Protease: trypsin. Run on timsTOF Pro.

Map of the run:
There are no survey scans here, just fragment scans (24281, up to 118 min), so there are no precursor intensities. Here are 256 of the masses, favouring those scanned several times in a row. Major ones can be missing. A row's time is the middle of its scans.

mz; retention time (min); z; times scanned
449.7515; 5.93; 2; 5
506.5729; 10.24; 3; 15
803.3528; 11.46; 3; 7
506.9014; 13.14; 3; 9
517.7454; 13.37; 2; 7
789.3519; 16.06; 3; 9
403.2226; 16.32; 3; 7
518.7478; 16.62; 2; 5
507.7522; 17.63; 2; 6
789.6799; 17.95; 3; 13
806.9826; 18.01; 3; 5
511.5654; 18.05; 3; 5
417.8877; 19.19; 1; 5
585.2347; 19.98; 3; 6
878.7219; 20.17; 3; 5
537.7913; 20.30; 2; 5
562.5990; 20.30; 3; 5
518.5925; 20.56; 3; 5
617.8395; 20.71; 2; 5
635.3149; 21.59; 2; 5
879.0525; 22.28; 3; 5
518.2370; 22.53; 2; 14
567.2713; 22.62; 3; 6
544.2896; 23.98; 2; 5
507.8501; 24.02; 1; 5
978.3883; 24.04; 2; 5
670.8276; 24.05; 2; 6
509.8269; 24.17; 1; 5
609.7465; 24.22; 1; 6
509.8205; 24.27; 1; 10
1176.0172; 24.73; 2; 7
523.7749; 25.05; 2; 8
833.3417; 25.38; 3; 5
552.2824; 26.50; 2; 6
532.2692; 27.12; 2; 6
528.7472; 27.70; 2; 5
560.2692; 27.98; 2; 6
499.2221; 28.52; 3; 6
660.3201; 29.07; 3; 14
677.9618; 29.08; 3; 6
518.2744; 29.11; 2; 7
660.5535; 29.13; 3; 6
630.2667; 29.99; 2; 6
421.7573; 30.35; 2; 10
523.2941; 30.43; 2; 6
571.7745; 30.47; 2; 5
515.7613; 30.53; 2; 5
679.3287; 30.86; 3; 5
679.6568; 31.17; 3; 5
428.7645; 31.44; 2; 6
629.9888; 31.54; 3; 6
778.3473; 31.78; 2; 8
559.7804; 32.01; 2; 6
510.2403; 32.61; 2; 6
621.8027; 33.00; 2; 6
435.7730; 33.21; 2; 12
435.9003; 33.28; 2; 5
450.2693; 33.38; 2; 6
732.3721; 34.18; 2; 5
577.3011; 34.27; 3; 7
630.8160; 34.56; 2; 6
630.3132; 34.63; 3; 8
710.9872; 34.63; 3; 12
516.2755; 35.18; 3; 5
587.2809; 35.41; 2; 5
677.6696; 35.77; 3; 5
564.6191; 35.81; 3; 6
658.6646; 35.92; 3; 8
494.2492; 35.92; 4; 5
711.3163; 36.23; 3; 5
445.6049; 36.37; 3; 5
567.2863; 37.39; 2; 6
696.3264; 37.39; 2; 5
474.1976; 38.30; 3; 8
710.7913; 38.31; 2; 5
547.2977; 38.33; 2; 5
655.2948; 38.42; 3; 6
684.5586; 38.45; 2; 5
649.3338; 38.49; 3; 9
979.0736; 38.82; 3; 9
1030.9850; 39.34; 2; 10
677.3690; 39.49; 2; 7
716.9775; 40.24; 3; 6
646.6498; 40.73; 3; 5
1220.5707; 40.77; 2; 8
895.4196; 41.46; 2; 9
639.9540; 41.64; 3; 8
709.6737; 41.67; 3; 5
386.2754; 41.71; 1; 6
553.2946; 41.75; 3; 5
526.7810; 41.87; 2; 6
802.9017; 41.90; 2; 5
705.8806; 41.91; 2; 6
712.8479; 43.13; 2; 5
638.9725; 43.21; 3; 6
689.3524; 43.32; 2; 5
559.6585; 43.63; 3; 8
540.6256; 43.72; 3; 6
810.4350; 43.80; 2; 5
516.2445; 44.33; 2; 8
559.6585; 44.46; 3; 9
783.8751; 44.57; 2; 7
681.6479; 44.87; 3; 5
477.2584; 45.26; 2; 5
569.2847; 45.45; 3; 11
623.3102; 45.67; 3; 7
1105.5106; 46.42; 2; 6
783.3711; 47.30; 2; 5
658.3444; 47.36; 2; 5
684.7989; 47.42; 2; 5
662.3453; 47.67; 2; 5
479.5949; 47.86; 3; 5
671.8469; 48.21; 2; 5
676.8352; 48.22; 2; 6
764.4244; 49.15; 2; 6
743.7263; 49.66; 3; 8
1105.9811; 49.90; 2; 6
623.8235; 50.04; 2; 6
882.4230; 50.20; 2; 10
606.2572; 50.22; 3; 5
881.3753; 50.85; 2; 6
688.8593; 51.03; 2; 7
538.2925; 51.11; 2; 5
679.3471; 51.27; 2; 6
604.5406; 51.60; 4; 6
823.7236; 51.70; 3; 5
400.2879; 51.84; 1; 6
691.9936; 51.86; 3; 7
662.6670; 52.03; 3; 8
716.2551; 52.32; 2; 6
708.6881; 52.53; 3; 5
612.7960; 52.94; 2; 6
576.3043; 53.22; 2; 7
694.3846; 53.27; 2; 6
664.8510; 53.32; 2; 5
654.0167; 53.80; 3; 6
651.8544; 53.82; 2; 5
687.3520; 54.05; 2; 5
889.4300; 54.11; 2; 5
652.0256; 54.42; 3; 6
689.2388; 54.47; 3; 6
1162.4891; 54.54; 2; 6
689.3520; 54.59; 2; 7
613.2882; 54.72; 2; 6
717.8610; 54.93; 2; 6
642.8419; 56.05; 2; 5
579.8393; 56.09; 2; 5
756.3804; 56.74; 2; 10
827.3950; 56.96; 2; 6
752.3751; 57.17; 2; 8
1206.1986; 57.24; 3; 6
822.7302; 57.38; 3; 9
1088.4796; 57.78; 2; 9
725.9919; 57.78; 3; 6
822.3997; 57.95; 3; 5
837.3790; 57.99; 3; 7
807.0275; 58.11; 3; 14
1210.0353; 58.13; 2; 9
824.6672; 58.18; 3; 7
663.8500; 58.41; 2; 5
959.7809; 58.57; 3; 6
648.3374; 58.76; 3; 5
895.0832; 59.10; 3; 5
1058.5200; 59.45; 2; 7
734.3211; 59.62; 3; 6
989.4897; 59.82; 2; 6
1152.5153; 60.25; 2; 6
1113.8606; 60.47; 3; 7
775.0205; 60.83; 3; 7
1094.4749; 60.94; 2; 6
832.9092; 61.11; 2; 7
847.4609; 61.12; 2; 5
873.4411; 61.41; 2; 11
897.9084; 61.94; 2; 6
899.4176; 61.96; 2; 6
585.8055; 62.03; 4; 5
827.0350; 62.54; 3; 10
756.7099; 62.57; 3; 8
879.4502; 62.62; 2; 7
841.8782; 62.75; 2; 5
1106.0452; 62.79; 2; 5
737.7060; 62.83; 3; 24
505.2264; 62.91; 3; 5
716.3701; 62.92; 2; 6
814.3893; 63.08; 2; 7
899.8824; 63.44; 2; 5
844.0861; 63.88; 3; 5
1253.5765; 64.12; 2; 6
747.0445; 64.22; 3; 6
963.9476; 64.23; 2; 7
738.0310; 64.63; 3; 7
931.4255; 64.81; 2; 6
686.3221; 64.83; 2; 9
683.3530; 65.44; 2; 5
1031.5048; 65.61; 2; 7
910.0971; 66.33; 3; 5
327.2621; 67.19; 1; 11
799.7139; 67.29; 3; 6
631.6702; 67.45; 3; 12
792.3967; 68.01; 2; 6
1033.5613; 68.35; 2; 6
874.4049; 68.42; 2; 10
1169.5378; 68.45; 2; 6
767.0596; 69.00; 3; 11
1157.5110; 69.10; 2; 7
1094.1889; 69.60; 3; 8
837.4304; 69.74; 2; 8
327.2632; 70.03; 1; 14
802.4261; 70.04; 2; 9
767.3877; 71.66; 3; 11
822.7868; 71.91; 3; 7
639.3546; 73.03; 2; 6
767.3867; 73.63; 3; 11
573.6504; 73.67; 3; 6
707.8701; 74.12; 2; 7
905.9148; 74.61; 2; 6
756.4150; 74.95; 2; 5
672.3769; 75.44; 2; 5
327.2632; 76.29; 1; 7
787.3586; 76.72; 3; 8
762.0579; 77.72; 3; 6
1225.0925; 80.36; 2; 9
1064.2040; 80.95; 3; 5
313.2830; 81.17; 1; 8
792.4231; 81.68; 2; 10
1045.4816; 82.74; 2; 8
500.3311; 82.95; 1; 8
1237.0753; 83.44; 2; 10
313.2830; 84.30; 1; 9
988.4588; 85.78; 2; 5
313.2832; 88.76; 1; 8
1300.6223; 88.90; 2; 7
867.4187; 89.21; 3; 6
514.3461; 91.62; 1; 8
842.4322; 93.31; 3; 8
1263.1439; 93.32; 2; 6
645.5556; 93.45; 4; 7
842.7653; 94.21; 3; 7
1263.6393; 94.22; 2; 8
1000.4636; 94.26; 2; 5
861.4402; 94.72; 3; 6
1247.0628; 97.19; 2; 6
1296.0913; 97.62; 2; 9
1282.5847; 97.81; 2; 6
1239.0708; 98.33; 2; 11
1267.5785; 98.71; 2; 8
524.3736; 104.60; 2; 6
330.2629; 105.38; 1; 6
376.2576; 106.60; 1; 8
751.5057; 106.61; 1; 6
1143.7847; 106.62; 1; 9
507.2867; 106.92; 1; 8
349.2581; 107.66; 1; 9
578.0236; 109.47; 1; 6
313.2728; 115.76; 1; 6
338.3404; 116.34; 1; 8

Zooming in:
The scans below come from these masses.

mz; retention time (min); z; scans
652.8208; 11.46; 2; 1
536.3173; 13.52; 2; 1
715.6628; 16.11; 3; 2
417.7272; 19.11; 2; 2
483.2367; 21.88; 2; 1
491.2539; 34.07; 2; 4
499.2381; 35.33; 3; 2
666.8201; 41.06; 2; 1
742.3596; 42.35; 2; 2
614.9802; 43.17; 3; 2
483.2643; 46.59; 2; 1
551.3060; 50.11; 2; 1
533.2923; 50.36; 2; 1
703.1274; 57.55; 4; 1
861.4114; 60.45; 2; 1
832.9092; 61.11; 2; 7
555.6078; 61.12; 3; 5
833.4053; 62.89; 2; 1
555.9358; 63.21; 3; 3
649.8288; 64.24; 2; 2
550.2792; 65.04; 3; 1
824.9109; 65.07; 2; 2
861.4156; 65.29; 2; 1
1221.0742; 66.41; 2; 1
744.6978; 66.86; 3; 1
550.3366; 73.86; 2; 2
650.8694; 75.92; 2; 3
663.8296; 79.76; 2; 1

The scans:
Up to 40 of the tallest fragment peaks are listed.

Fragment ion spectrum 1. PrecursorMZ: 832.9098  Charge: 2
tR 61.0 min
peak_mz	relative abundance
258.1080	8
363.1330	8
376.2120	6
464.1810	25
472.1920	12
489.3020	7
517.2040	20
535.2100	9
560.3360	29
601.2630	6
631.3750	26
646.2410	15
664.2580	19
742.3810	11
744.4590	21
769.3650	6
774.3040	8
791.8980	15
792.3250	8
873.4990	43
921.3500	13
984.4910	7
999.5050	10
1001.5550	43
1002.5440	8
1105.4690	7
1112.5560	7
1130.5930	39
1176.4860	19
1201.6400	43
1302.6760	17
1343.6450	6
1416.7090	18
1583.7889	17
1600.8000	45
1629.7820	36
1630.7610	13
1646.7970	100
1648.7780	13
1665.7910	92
Top candidate: M[+15.9949]TNTAEQEIAALASAK
Confidence in the match: very high
Fragment annotation:
258.11 int EQ
363.13 b3
376.21 y4
464.18 b4
489.30 y5
517.20 b5-H2O
535.21 b5
560.34 y6
631.38 y7
646.24 b6-H2O
664.26 b6
744.46 y8
774.30 b7-H2O
792.33 b7
873.50 y9
921.35 b8
1001.56 y10
1105.47 b10
1130.59 y11
1201.64 y12
1302.68 y13
1416.71 y14

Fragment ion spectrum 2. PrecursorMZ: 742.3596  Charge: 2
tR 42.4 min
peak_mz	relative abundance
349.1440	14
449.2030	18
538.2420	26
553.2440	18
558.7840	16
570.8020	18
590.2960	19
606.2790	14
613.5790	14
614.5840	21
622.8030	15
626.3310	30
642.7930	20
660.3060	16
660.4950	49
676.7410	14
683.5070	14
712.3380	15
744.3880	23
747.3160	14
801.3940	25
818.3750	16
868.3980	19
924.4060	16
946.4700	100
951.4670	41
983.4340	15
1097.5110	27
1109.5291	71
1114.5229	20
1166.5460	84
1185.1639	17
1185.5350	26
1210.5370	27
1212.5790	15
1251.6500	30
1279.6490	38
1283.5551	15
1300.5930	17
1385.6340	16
Top candidate: AINAYREQYGIDA
Confidence in the match: very high
Fragment annotation:
449.20 int YGID
538.24 y5
801.39 b7-NH3
946.47 b8
951.47 y8
1097.51 y9-NH3
1109.53 b9
1114.52 y9
1166.55 b10
1185.54 y10
1279.65 b11

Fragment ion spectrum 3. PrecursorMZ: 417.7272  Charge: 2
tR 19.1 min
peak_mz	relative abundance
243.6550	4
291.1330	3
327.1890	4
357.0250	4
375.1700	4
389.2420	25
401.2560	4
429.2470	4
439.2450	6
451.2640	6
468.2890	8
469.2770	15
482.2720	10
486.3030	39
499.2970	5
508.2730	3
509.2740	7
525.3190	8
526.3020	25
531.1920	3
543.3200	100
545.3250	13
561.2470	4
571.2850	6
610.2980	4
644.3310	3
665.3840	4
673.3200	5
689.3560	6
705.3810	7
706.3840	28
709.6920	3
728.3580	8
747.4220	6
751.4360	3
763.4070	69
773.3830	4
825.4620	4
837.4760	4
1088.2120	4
Top candidate: AGYGPTIR
Confidence in the match: very high
Fragment annotation:
243.66 y4^2+
468.29 y4-H2O
469.28 y4-NH3
486.30 y4
525.32 y5-H2O
526.30 y5-NH3
543.32 y5
689.36 y6-NH3
706.38 y6
763.41 y7

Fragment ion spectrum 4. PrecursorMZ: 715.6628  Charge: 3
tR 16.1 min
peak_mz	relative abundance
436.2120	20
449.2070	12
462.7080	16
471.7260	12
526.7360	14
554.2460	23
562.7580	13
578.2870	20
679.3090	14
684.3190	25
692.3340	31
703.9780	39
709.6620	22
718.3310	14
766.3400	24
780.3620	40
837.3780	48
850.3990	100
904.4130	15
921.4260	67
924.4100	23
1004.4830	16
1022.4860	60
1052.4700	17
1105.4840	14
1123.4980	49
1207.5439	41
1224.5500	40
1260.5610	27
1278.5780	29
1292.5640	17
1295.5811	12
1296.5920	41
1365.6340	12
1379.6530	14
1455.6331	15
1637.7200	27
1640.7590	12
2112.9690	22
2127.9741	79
Top candidate: SNSRAYSASQATAASNAASSSR
Confidence in the match: very high
Fragment annotation:
436.21 y4
462.71 b9^2+
526.74 b10^2+
578.29 y6
679.31 b6
692.33 y7
709.66 precursor-H2O^3+
718.33 b15-H2O^2+
766.34 b7
837.38 b8
850.40 y9
904.41 y10-NH3
921.43 y10
924.41 b9
1004.48 y11-H2O
1022.49 y11
1052.47 b10
1105.48 b11-H2O
1123.50 b11
1207.54 b12-NH3
1224.55 b12
1278.58 b13-NH3
1295.58 b13
1379.65 y15

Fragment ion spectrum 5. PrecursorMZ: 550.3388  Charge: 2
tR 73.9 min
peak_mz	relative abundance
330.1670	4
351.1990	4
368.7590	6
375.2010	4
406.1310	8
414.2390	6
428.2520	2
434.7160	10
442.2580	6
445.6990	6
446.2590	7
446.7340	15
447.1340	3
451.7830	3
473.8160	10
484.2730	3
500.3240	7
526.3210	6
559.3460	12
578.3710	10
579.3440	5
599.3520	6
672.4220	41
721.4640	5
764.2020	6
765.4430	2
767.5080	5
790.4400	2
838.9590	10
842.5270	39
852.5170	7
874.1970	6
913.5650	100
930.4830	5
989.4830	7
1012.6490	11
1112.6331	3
Top candidate: SVAGILLEGLK
Confidence in the match: very high
Fragment annotation:
428.25 b5
446.26 y4
559.35 y5
672.42 y6
765.44 b8-H2O
767.51 y7-H2O
842.53 y8
913.57 y9
1012.65 y10

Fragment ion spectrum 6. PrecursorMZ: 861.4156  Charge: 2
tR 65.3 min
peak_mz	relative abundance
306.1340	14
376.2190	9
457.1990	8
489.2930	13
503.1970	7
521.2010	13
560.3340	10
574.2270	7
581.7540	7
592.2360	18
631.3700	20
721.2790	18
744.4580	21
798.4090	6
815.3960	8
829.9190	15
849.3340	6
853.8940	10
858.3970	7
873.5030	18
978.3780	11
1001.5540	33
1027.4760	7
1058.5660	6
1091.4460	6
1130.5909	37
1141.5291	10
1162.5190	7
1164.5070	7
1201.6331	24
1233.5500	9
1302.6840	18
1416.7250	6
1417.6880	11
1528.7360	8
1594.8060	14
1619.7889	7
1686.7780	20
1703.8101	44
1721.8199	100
Compared with scan 1, the neutral mass is about 57.01 Da heavier. Recurring here: scan 1's y7, y8, y9, y10, y11, y12, y13 and y14. Moved by the same mass: scan 1's b4 to 521.20, b5 to 592.24, b6 to 721.28, b7 to 849.33, b8 to 978.38.
Top candidate: [+57.0215]-M[+15.9949]TNTAEQEIAALASAK
Confidence in the match: moderate
Fragment annotation:
376.22 y4
457.20 b4-CH4SO
489.29 y5
503.20 b4-H2O
521.20 b4
560.33 y6
574.23 b5-H2O
592.24 b5
631.37 y7
721.28 b6
744.46 y8
849.33 b7
873.50 y9
978.38 b8
1001.55 y10
1091.45 b9
1130.59 y11
1162.52 b10
1201.63 y12
1233.55 b11
1302.68 y13
1416.73 y14
1721.82 precursor

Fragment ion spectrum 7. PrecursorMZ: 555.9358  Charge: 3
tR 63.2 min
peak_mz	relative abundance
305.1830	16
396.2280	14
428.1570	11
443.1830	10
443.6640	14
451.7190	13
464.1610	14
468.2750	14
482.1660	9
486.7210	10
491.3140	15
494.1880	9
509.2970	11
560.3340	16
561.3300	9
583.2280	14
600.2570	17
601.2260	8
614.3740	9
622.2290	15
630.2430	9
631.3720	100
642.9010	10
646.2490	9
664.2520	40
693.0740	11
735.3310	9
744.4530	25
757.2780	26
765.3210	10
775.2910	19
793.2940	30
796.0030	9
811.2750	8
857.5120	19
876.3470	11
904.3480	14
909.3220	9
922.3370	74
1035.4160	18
Compared with scan 1, the neutral mass is about 0.98 Da heavier. The peaks in common include that scan's b6, y6, y7 and y8. Shifted by that mass: that scan's b7 to 793.29, b8 to 922.34.
Top candidate: M[+15.9949]TNTAEQ[+0.9840]EIAALASAK
Confidence in the match: moderate
Also possible: M[+15.9949]TN[+0.9840]TAEQEIAALASAK, very low
Fragment annotation, assuming the first:
305.18 y3
560.33 y6
600.26 b6-CH4SO
631.37 y7
646.25 b6-H2O
664.25 b6
744.45 y8
775.29 b7-H2O
793.29 b7
922.34 b8
1035.42 b9

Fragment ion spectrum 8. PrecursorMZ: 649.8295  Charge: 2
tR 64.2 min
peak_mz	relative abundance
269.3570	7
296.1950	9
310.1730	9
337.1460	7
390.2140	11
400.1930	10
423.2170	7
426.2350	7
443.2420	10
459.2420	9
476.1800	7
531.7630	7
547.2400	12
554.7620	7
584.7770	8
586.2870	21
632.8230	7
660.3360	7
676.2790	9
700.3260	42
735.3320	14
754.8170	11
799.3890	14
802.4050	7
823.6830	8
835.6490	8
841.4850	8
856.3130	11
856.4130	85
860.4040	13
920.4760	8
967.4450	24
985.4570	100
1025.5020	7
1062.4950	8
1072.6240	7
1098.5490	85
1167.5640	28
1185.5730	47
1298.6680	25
Top candidate: LSLEGVNFEYK
Confidence in the match: very high
Fragment annotation:
296.20 b3-H2O
310.17 y2
400.19 y6^2+
443.24 b4
584.78 y10-NH3^2+
586.29 y4
700.33 y5
799.39 y6
856.41 y7
967.45 y8-H2O
985.46 y8
1098.55 y9
1167.56 y10-H2O
1185.57 y10

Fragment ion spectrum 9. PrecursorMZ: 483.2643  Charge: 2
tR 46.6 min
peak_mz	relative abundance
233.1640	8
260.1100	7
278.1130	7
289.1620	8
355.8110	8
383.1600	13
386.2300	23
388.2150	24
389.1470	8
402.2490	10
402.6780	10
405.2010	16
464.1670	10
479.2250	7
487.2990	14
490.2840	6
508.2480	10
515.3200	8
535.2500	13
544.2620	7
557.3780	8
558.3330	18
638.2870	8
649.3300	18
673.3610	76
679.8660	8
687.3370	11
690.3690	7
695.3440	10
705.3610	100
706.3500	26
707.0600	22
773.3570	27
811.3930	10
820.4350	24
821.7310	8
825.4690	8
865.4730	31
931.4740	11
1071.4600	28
Top candidate: FLGIMQEK
Confidence in the match: high
Fragment annotation:
233.16 a2
389.15 int MQE
535.25 y4
687.34 y6-H2O
690.37 b6
705.36 y6

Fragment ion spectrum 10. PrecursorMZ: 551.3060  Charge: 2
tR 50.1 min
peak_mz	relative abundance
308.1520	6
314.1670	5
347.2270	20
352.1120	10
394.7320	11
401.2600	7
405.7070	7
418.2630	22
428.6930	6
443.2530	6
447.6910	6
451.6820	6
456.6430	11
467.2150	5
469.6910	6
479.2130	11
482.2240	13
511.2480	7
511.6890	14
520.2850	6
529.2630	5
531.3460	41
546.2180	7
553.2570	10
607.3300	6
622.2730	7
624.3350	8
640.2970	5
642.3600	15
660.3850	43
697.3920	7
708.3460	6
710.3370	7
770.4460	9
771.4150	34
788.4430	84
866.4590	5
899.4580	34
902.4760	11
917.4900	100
Top candidate: ALEQELASLK
Confidence in the match: very high
Fragment annotation:
314.17 b3
347.23 y3
394.73 y7^2+
418.26 y4
531.35 y5
553.26 b5-H2O
660.39 y6
770.45 y7-H2O
771.42 y7-NH3
788.44 y7
917.49 y8

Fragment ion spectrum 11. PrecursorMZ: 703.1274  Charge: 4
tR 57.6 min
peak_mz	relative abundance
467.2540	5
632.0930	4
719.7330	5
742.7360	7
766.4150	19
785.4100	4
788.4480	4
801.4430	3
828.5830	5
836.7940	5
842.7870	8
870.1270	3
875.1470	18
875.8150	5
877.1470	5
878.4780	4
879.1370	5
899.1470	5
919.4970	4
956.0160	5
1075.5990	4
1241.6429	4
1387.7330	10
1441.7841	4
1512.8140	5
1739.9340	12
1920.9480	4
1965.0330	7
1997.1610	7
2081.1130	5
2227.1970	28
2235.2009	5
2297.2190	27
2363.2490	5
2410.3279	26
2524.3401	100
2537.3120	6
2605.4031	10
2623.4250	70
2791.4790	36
Top candidate: GQVNLAAGYARPIRTNVELPQAVQDK via the M+1 peak
Confidence in the match: low
Fragment annotation:
742.74 y20^3+
766.42 y21^3+
785.41 y7
875.15 y24^3+
956.02 b18^2+
2081.11 y18-NH3
2297.22 y21
2410.33 y22
2524.34 y23
2605.40 y24-H2O
2623.43 y24

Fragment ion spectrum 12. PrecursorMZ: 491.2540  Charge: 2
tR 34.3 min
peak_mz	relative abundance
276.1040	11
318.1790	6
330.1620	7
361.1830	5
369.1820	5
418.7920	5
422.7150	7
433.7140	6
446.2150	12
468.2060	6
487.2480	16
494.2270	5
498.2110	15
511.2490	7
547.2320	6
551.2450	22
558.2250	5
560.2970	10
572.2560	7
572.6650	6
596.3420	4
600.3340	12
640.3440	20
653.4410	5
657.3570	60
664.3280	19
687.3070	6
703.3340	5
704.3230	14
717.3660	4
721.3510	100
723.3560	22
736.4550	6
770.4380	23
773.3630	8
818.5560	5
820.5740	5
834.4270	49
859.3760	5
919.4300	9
Top candidate: FLGIM[+15.9949]QEK
Confidence in the match: very high
Fragment annotation:
318.18 b3
487.25 y4-CH4SO
551.25 y4
600.33 y5-CH4SO
664.33 y5
703.33 y6-H2O
704.32 y6-NH3
721.35 y6
770.44 y7-CH4SO
834.43 y7

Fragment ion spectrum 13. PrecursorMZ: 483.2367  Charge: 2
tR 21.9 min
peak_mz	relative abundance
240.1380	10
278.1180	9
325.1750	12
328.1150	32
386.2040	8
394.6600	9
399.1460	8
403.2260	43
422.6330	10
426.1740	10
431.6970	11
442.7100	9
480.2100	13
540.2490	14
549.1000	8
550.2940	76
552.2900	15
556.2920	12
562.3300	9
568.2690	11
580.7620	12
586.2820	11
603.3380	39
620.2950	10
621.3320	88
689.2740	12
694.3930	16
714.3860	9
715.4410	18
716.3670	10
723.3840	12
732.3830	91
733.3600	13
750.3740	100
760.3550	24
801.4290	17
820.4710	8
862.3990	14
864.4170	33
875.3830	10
Top candidate: TNEAFIDR
Confidence in the match: very high
Fragment annotation:
328.12 b3-NH3
386.20 y3-NH3
399.15 b4-NH3
403.23 y3
550.29 y4
621.33 y5
750.37 y6
864.42 y7

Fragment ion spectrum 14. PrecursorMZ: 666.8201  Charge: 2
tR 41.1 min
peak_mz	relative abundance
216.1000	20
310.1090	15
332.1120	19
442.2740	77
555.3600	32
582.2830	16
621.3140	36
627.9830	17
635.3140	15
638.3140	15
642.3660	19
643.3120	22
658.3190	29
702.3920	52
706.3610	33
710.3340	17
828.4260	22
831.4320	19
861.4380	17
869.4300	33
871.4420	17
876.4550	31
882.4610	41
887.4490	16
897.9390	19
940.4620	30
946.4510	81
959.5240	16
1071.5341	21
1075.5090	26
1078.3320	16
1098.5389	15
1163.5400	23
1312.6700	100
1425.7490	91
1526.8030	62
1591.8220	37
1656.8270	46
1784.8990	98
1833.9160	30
Top candidate: GLSEDEM[+15.9949]LPVAR
Confidence in the match: very high
Fragment annotation:
442.27 y4
555.36 y5
638.31 y11^2+
658.32 precursor-NH3^2+
702.39 y6
831.43 y7
882.46 y8-CH4SO
946.45 y8
1075.51 y9
1098.54 y10-CH4SO
Looks chimeric with: TNEETIATTVAYANAM[+15.9949]RK (3+, m/z 667.33): y6 706.36, y7 869.43, y8 940.46, y13 1425.75

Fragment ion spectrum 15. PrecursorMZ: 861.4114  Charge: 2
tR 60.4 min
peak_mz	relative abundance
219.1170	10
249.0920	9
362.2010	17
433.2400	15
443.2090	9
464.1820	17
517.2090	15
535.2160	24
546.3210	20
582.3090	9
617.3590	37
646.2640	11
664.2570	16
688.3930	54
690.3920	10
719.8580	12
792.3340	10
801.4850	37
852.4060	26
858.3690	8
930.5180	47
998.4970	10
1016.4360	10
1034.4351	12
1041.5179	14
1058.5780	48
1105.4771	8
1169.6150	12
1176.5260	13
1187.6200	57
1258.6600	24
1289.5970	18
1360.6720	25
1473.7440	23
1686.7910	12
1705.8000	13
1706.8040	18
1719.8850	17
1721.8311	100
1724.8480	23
Top candidate: no reliable match

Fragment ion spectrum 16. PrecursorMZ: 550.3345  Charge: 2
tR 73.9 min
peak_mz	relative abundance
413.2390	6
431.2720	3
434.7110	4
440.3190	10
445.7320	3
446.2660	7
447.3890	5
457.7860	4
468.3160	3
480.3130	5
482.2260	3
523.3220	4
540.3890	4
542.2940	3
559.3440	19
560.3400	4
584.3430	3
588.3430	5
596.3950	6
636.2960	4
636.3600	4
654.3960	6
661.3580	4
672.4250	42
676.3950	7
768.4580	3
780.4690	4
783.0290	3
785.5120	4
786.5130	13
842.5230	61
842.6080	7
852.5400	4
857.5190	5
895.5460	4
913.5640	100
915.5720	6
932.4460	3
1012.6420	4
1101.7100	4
Same precursor as scan 5 and at about the same time. Recurring here: scan 5's y4, y5, y6, y8, y9 and y10.
Top candidate: SVAGILLEGLK
Confidence in the match: very high
Fragment annotation:
413.24 int LLEG
446.27 y4
523.32 b6-H2O
559.34 y5
672.43 y6
785.51 y7
842.52 y8
895.55 y9-H2O
913.56 y9
1012.64 y10

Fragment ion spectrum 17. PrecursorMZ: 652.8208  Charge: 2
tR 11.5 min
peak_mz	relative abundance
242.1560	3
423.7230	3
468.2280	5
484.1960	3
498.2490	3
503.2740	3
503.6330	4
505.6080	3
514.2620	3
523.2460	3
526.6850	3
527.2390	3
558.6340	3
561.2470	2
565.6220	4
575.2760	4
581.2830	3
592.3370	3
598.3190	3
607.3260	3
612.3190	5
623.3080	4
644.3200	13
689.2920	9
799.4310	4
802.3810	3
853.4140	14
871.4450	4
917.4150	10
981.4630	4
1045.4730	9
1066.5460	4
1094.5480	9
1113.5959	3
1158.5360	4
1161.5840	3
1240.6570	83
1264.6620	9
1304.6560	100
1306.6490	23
Top candidate: RM[+15.9949]EQQIDQIK
Confidence in the match: high
Fragment annotation:
503.27 y4
523.25 b8^2+
561.25 b4
644.32 precursor-NH3^2+
689.29 b5
802.38 b6
853.41 b7-CH4SO
917.42 b7
1045.47 b8
1094.55 b9-CH4SO
1158.54 b9
1304.66 precursor

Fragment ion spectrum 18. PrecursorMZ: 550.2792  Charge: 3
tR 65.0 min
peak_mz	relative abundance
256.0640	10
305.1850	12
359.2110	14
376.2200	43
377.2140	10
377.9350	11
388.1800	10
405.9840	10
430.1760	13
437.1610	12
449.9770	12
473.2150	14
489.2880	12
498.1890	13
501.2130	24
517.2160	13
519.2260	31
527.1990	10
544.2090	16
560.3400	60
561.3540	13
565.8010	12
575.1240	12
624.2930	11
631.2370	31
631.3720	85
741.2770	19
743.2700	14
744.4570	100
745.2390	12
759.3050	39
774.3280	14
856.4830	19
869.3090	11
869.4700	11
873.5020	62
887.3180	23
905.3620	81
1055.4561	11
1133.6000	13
Relative to scan 1, this peptide measures about 15.99 Da lighter. Recurring here: scan 1's y4, y6, y7, y8 and y9. Moved by the same mass: scan 1's b5 to 519.23, b8 to 905.36.
Top candidate: MTNTAEQEIAALASAK
Confidence in the match: high
Fragment annotation:
305.19 y3
376.22 y4
388.18 int TNTA
430.18 b4-H2O
501.21 b5-H2O
519.23 b5
560.34 y6
565.80 y11^2+
631.24 b6-NH3
631.37 y7
744.46 y8
759.31 b7-NH3
856.48 y9-NH3
873.50 y9
905.36 b8

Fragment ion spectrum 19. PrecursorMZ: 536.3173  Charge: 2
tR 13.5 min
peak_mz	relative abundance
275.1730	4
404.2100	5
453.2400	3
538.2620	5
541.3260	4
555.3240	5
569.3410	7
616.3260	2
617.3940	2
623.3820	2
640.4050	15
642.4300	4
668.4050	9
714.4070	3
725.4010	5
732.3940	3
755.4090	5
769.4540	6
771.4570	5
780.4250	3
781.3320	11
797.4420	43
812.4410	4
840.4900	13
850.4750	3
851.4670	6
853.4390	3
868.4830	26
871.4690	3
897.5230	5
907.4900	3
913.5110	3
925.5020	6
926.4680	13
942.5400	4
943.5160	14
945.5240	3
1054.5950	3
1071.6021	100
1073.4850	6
Top candidate: AIREVVEAGK
Confidence in the match: moderate
Fragment annotation:
275.17 y3
404.21 y4
453.24 b4-NH3
569.34 b5
640.41 a6
668.41 b6
769.45 a7
780.43 b7-NH3
797.44 b7
840.49 a8
850.48 b8-H2O
851.47 b8-NH3
868.48 b8
907.49 b9-H2O
925.50 b9
1071.60 precursor

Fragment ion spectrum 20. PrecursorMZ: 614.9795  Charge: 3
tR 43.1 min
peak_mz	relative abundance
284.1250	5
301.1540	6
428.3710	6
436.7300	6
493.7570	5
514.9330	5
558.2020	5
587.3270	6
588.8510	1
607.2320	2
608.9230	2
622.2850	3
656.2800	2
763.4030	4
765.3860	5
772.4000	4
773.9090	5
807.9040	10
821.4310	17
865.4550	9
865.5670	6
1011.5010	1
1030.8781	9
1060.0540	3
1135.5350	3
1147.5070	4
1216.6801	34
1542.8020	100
Top candidate: NSVPNDPRSPFVTSGIR
Confidence in the match: low
Fragment annotation:
284.13 b3-NH3
301.15 b3
763.40 y14-NH3^2+
821.43 y15^2+
1216.68 y11
1542.80 y14

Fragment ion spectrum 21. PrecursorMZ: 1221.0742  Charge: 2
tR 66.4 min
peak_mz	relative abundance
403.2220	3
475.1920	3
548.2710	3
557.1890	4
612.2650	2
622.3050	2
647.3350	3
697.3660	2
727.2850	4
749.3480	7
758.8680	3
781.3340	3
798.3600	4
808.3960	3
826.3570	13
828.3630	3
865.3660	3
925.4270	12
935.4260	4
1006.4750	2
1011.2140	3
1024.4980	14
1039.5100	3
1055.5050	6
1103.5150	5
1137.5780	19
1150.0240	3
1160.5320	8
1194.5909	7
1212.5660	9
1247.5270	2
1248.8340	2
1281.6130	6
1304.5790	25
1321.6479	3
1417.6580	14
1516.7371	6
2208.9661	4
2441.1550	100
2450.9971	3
Top candidate: AVYDYDVVVIGSGPAGEGAAM[+15.9949]NAAK
Confidence in the match: very high
Fragment annotation:
403.22 y4
612.27 b5
727.29 b6
749.35 y8
758.87 y17^2+
798.36 a7
808.40 y18^2+
826.36 b7
925.43 b8
935.43 y10
1006.48 y11
1024.50 b9
1039.51 y12-CH4SO
1103.52 y12
1137.58 b10
1160.53 y13
1194.59 b11
1212.57 precursor-NH3^2+
1281.61 b12
1304.58 y15
1417.66 y16
1516.74 y17
2441.16 precursor

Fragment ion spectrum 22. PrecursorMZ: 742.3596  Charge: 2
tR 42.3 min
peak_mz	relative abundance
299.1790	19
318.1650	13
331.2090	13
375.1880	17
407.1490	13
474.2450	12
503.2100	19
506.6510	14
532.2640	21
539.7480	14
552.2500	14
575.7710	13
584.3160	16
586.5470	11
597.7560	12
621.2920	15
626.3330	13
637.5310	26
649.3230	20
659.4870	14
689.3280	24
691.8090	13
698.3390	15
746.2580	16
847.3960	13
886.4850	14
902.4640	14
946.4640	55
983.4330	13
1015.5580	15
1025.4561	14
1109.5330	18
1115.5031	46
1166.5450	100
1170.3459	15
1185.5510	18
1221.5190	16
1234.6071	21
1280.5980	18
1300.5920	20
The same precursor as scan 2 and at about the same time. Recurring here: that scan's b8, b9, b10 and y10.
Top candidate: AINAYREQYGIDA
Confidence in the match: high
Fragment annotation:
318.17 y3
375.19 y4
689.33 b12-NH3^2+
698.34 y12-NH3^2+
946.46 b8
1109.53 b9
1166.55 b10
1185.55 y10

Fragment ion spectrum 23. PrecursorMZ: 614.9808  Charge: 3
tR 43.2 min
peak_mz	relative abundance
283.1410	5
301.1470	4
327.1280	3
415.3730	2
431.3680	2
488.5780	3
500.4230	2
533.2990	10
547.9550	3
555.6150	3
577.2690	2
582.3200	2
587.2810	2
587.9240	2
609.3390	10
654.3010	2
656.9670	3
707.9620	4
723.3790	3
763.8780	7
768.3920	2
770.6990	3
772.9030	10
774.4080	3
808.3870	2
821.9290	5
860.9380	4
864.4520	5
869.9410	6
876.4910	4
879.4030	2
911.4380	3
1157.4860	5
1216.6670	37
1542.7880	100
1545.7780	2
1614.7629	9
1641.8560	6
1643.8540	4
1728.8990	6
Top candidate: NSVPNDPRSPFVTSGIR
Confidence in the match: high
Fragment annotation:
283.14 b3-H2O
301.15 b3
327.13 int PND
533.30 y5
547.96 y15^3+
723.38 y13^2+
876.49 y8
1216.67 y11
1542.79 y14
1641.86 y15
1728.90 y16

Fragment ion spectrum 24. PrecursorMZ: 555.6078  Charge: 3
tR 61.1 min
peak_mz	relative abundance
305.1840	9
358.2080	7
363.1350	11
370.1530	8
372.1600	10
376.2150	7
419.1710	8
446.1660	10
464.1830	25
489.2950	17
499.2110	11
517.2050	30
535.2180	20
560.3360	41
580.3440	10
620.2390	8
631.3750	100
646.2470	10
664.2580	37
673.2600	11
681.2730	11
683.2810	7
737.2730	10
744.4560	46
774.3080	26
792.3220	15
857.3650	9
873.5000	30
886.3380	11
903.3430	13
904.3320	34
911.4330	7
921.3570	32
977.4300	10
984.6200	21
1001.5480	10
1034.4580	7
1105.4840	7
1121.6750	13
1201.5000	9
The same neutral mass as scan 1, at another charge and at about the same time. Recurring here: that scan's b10, y4, y5, y6, y7, y8, y9 and y10.
Top candidate: M[+15.9949]TNTAEQEIAALASAK
Confidence in the match: very high
Fragment annotation:
305.18 y3
358.21 y4-H2O
363.14 b3
376.22 y4
446.17 b4-H2O
464.18 b4
489.30 y5
517.21 b5-H2O
535.22 b5
560.34 y6
631.38 y7
646.25 b6-H2O
664.26 b6
744.46 y8
774.31 b7-H2O
792.32 b7
857.37 b8-CH4SO
873.50 y9
903.34 b8-H2O
904.33 b8-NH3
921.36 b8
1001.55 y10
1034.46 b9
1105.48 b10

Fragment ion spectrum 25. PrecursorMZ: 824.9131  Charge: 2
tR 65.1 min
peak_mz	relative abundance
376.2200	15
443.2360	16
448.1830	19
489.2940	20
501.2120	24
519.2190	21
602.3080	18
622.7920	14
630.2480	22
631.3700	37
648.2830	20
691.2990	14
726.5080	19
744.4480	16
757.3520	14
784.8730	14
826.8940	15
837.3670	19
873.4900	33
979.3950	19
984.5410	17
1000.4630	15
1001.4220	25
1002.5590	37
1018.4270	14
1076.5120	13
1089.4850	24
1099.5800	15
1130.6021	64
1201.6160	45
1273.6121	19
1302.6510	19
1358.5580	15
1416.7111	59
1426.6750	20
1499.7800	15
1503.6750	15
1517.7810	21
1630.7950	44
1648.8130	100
Same neutral mass as scan 18, in a different charge state and at about the same time. Shared peaks include that scan's b5, y4, y7, y8 and y9.
Top candidate: MTNTAEQEIAALASAK
Confidence in the match: very high
Fragment annotation:
376.22 y4
448.18 b4
489.29 y5
501.21 b5-H2O
519.22 b5
630.25 b6-H2O
631.37 y7
744.45 y8
873.49 y9
984.54 y10-NH3
1001.42 b9-NH3
1018.43 b9
1089.49 b10
1130.60 y11
1201.62 y12
1273.61 b12
1416.71 y14
1499.78 y15-H2O
1517.78 y15
1648.81 precursor

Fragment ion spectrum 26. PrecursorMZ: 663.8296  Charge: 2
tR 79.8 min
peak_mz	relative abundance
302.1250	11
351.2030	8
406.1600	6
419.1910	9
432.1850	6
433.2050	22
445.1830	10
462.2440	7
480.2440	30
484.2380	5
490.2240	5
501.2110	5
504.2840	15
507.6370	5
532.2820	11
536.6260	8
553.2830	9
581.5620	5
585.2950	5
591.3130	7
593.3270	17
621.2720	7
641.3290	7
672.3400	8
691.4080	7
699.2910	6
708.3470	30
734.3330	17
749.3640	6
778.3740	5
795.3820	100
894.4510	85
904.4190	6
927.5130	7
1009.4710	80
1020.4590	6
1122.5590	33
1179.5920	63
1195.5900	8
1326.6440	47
Top candidate: FGLDVSDLEGFK
Confidence in the match: very high
Fragment annotation:
351.20 y3
433.21 b4
480.24 y4
532.28 b5
593.33 y5
708.35 y6
734.33 b7
795.38 y7
894.45 y8
1009.47 y9
1122.56 y10
1179.59 y11
1326.64 precursor

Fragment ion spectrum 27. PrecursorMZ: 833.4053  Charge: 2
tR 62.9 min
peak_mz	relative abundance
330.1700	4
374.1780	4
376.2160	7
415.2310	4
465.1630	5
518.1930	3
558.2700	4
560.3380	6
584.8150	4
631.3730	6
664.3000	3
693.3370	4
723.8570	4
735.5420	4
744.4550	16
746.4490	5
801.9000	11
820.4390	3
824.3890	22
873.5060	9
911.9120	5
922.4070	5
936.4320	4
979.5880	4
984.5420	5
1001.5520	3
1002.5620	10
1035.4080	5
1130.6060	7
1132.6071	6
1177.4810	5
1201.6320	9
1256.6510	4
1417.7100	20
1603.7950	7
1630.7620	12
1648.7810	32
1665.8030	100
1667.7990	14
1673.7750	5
Relative to scan 1, this peptide measures about 0.99 Da heavier. Recurring here: that scan's y4, y6, y7, y8, y9, y10, y11 and y12. Moved by the same mass: that scan's b4 to 465.16, y14 to 1417.71.
Top candidate: M[+15.9949]TN[+0.9840]TAEQEIAALASAK
Confidence in the match: high
Fragment annotation:
376.22 y4
465.16 b4
518.19 b5-H2O
560.34 y6
631.37 y7
744.46 y8
824.39 precursor-H2O^2+
873.51 y9
984.54 y10-NH3
1001.55 y10
1035.41 b9
1130.61 y11
1177.48 b11
1201.63 y12
1417.71 y14

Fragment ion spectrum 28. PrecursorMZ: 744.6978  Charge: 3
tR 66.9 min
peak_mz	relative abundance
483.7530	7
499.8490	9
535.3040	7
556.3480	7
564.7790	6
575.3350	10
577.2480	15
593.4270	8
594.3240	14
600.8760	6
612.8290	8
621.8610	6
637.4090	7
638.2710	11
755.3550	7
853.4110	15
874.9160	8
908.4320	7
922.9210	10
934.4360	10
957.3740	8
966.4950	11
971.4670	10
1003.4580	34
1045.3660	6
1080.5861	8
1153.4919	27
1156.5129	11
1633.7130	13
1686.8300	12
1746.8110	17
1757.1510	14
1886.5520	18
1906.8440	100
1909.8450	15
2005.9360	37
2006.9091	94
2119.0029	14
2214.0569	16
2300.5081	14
Top candidate: LIVC[+57.0215]ITEHIPVM[+15.9949]DM[+15.9949]LQC[+57.0215]K
Confidence in the match: high
Fragment annotation:
483.75 b8^2+
577.25 y9^2+
957.37 y7
966.50 b8
1003.46 y16^2+
1153.49 y9
1633.71 y13
1746.81 y14
1906.84 y15
2005.94 y16
2119.00 y17

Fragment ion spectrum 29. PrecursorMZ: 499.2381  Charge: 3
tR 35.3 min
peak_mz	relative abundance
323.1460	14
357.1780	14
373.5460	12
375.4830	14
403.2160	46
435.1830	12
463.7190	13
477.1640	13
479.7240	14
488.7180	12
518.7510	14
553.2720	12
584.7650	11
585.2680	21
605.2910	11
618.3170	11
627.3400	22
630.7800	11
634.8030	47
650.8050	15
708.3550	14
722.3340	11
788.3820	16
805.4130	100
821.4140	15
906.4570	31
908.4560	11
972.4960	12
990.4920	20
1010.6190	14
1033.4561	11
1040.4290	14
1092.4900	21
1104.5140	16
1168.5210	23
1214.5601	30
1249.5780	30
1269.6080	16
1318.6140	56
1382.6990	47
Top candidate: IDVDM[+15.9949]TPEEFRK
Confidence in the match: high
Fragment annotation:
403.22 y6^2+
477.16 int DVDM[+15.9949]
584.77 y9^2+
708.36 y5
788.38 y6-NH3
805.41 y6
906.46 y7
1168.52 y9
1249.58 y10-H2O
1318.61 y11-CH4SO

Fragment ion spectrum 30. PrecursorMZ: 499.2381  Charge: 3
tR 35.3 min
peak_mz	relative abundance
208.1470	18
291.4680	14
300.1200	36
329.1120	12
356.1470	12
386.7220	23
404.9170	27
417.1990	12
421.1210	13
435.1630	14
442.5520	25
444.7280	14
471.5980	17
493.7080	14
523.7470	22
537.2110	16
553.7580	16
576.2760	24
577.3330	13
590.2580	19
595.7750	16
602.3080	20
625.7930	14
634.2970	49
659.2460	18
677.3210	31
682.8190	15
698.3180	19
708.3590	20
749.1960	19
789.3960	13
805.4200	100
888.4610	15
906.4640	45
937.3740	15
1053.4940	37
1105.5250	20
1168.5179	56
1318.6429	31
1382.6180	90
Same precursor as scan 29 and at about the same time. The peaks in common include scan 29's y5, y6, y7 and y9.
Top candidate: IDVDM[+15.9949]TPEEFRK
Confidence in the match: very high
Fragment annotation:
444.73 y7-H2O^2+
625.79 y10-NH3^2+
634.30 y10^2+
682.82 y11-H2O^2+
708.36 y5
805.42 y6
888.46 y7-H2O
906.46 y7
1053.49 y8
1168.52 y9
1382.62 y11

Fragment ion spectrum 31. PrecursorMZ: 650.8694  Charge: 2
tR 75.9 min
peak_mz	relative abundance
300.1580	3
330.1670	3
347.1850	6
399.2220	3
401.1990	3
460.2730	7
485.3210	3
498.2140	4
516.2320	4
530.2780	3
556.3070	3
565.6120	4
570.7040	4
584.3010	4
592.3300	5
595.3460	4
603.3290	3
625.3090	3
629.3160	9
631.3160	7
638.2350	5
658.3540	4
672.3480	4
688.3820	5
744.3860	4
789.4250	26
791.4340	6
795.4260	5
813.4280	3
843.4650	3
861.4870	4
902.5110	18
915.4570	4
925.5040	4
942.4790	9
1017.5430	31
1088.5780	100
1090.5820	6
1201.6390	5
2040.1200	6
Top candidate: VIADLTDILAEK
Confidence in the match: very high
Fragment annotation:
330.17 y3-NH3
347.19 y3
399.22 b4
401.20 int ADLT
460.27 y4
592.33 y11-H2O^2+
595.35 b6-H2O
688.38 y6
789.43 y7
902.51 y8
1017.54 y9
1088.58 y10
1201.64 y11

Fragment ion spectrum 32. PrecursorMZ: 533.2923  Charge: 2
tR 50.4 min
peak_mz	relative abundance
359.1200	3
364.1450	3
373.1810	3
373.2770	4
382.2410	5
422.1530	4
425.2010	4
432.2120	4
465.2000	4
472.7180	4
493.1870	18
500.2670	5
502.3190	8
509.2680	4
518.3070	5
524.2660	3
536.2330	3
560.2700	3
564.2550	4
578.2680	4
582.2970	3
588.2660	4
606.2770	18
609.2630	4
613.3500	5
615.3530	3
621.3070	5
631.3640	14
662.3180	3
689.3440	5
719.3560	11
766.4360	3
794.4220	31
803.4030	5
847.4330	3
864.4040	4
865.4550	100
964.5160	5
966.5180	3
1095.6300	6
Top candidate: TVAYEELLK
Confidence in the match: very high
Fragment annotation:
364.15 int AYE
373.28 y3
422.15 int YEE
493.19 int AYEE
502.32 y4
564.26 b5
613.35 y5-H2O
631.36 y5
794.42 y6
865.46 y7
964.52 y8

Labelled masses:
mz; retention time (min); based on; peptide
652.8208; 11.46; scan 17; RM[+15.9949]EQQIDQIK
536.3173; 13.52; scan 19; AIREVVEAGK (uncertain)
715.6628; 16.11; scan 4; SNSRAYSASQATAASNAASSSR
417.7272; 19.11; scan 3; AGYGPTIR
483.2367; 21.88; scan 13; TNEAFIDR
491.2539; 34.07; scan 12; FLGIM[+15.9949]QEK
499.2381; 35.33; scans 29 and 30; IDVDM[+15.9949]TPEEFRK
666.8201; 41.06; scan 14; GLSEDEM[+15.9949]LPVAR
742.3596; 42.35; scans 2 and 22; AINAYREQYGIDA
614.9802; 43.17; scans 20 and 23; NSVPNDPRSPFVTSGIR
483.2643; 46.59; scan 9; FLGIMQEK
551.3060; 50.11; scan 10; ALEQELASLK
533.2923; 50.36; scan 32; TVAYEELLK
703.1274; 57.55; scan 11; GQVNLAAGYARPIRTNVELPQAVQDK via the M+1 peak (only a guess)
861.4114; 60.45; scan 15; not assigned
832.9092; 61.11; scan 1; M[+15.9949]TNTAEQEIAALASAK
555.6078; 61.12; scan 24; M[+15.9949]TNTAEQEIAALASAK
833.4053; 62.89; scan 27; M[+15.9949]TN[+0.9840]TAEQEIAALASAK
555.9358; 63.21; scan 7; M[+15.9949]TNTAEQ[+0.9840]EIAALASAK (site uncertain)
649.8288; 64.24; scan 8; LSLEGVNFEYK
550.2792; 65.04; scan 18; MTNTAEQEIAALASAK
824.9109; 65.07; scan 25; MTNTAEQEIAALASAK
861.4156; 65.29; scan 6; [+57.0215]-M[+15.9949]TNTAEQEIAALASAK (uncertain)
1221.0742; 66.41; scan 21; AVYDYDVVVIGSGPAGEGAAM[+15.9949]NAAK
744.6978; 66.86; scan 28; LIVC[+57.0215]ITEHIPVM[+15.9949]DM[+15.9949]LQC[+57.0215]K
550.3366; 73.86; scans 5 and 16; SVAGILLEGLK
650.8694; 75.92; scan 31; VIADLTDILAEK
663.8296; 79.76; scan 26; FGLDVSDLEGFK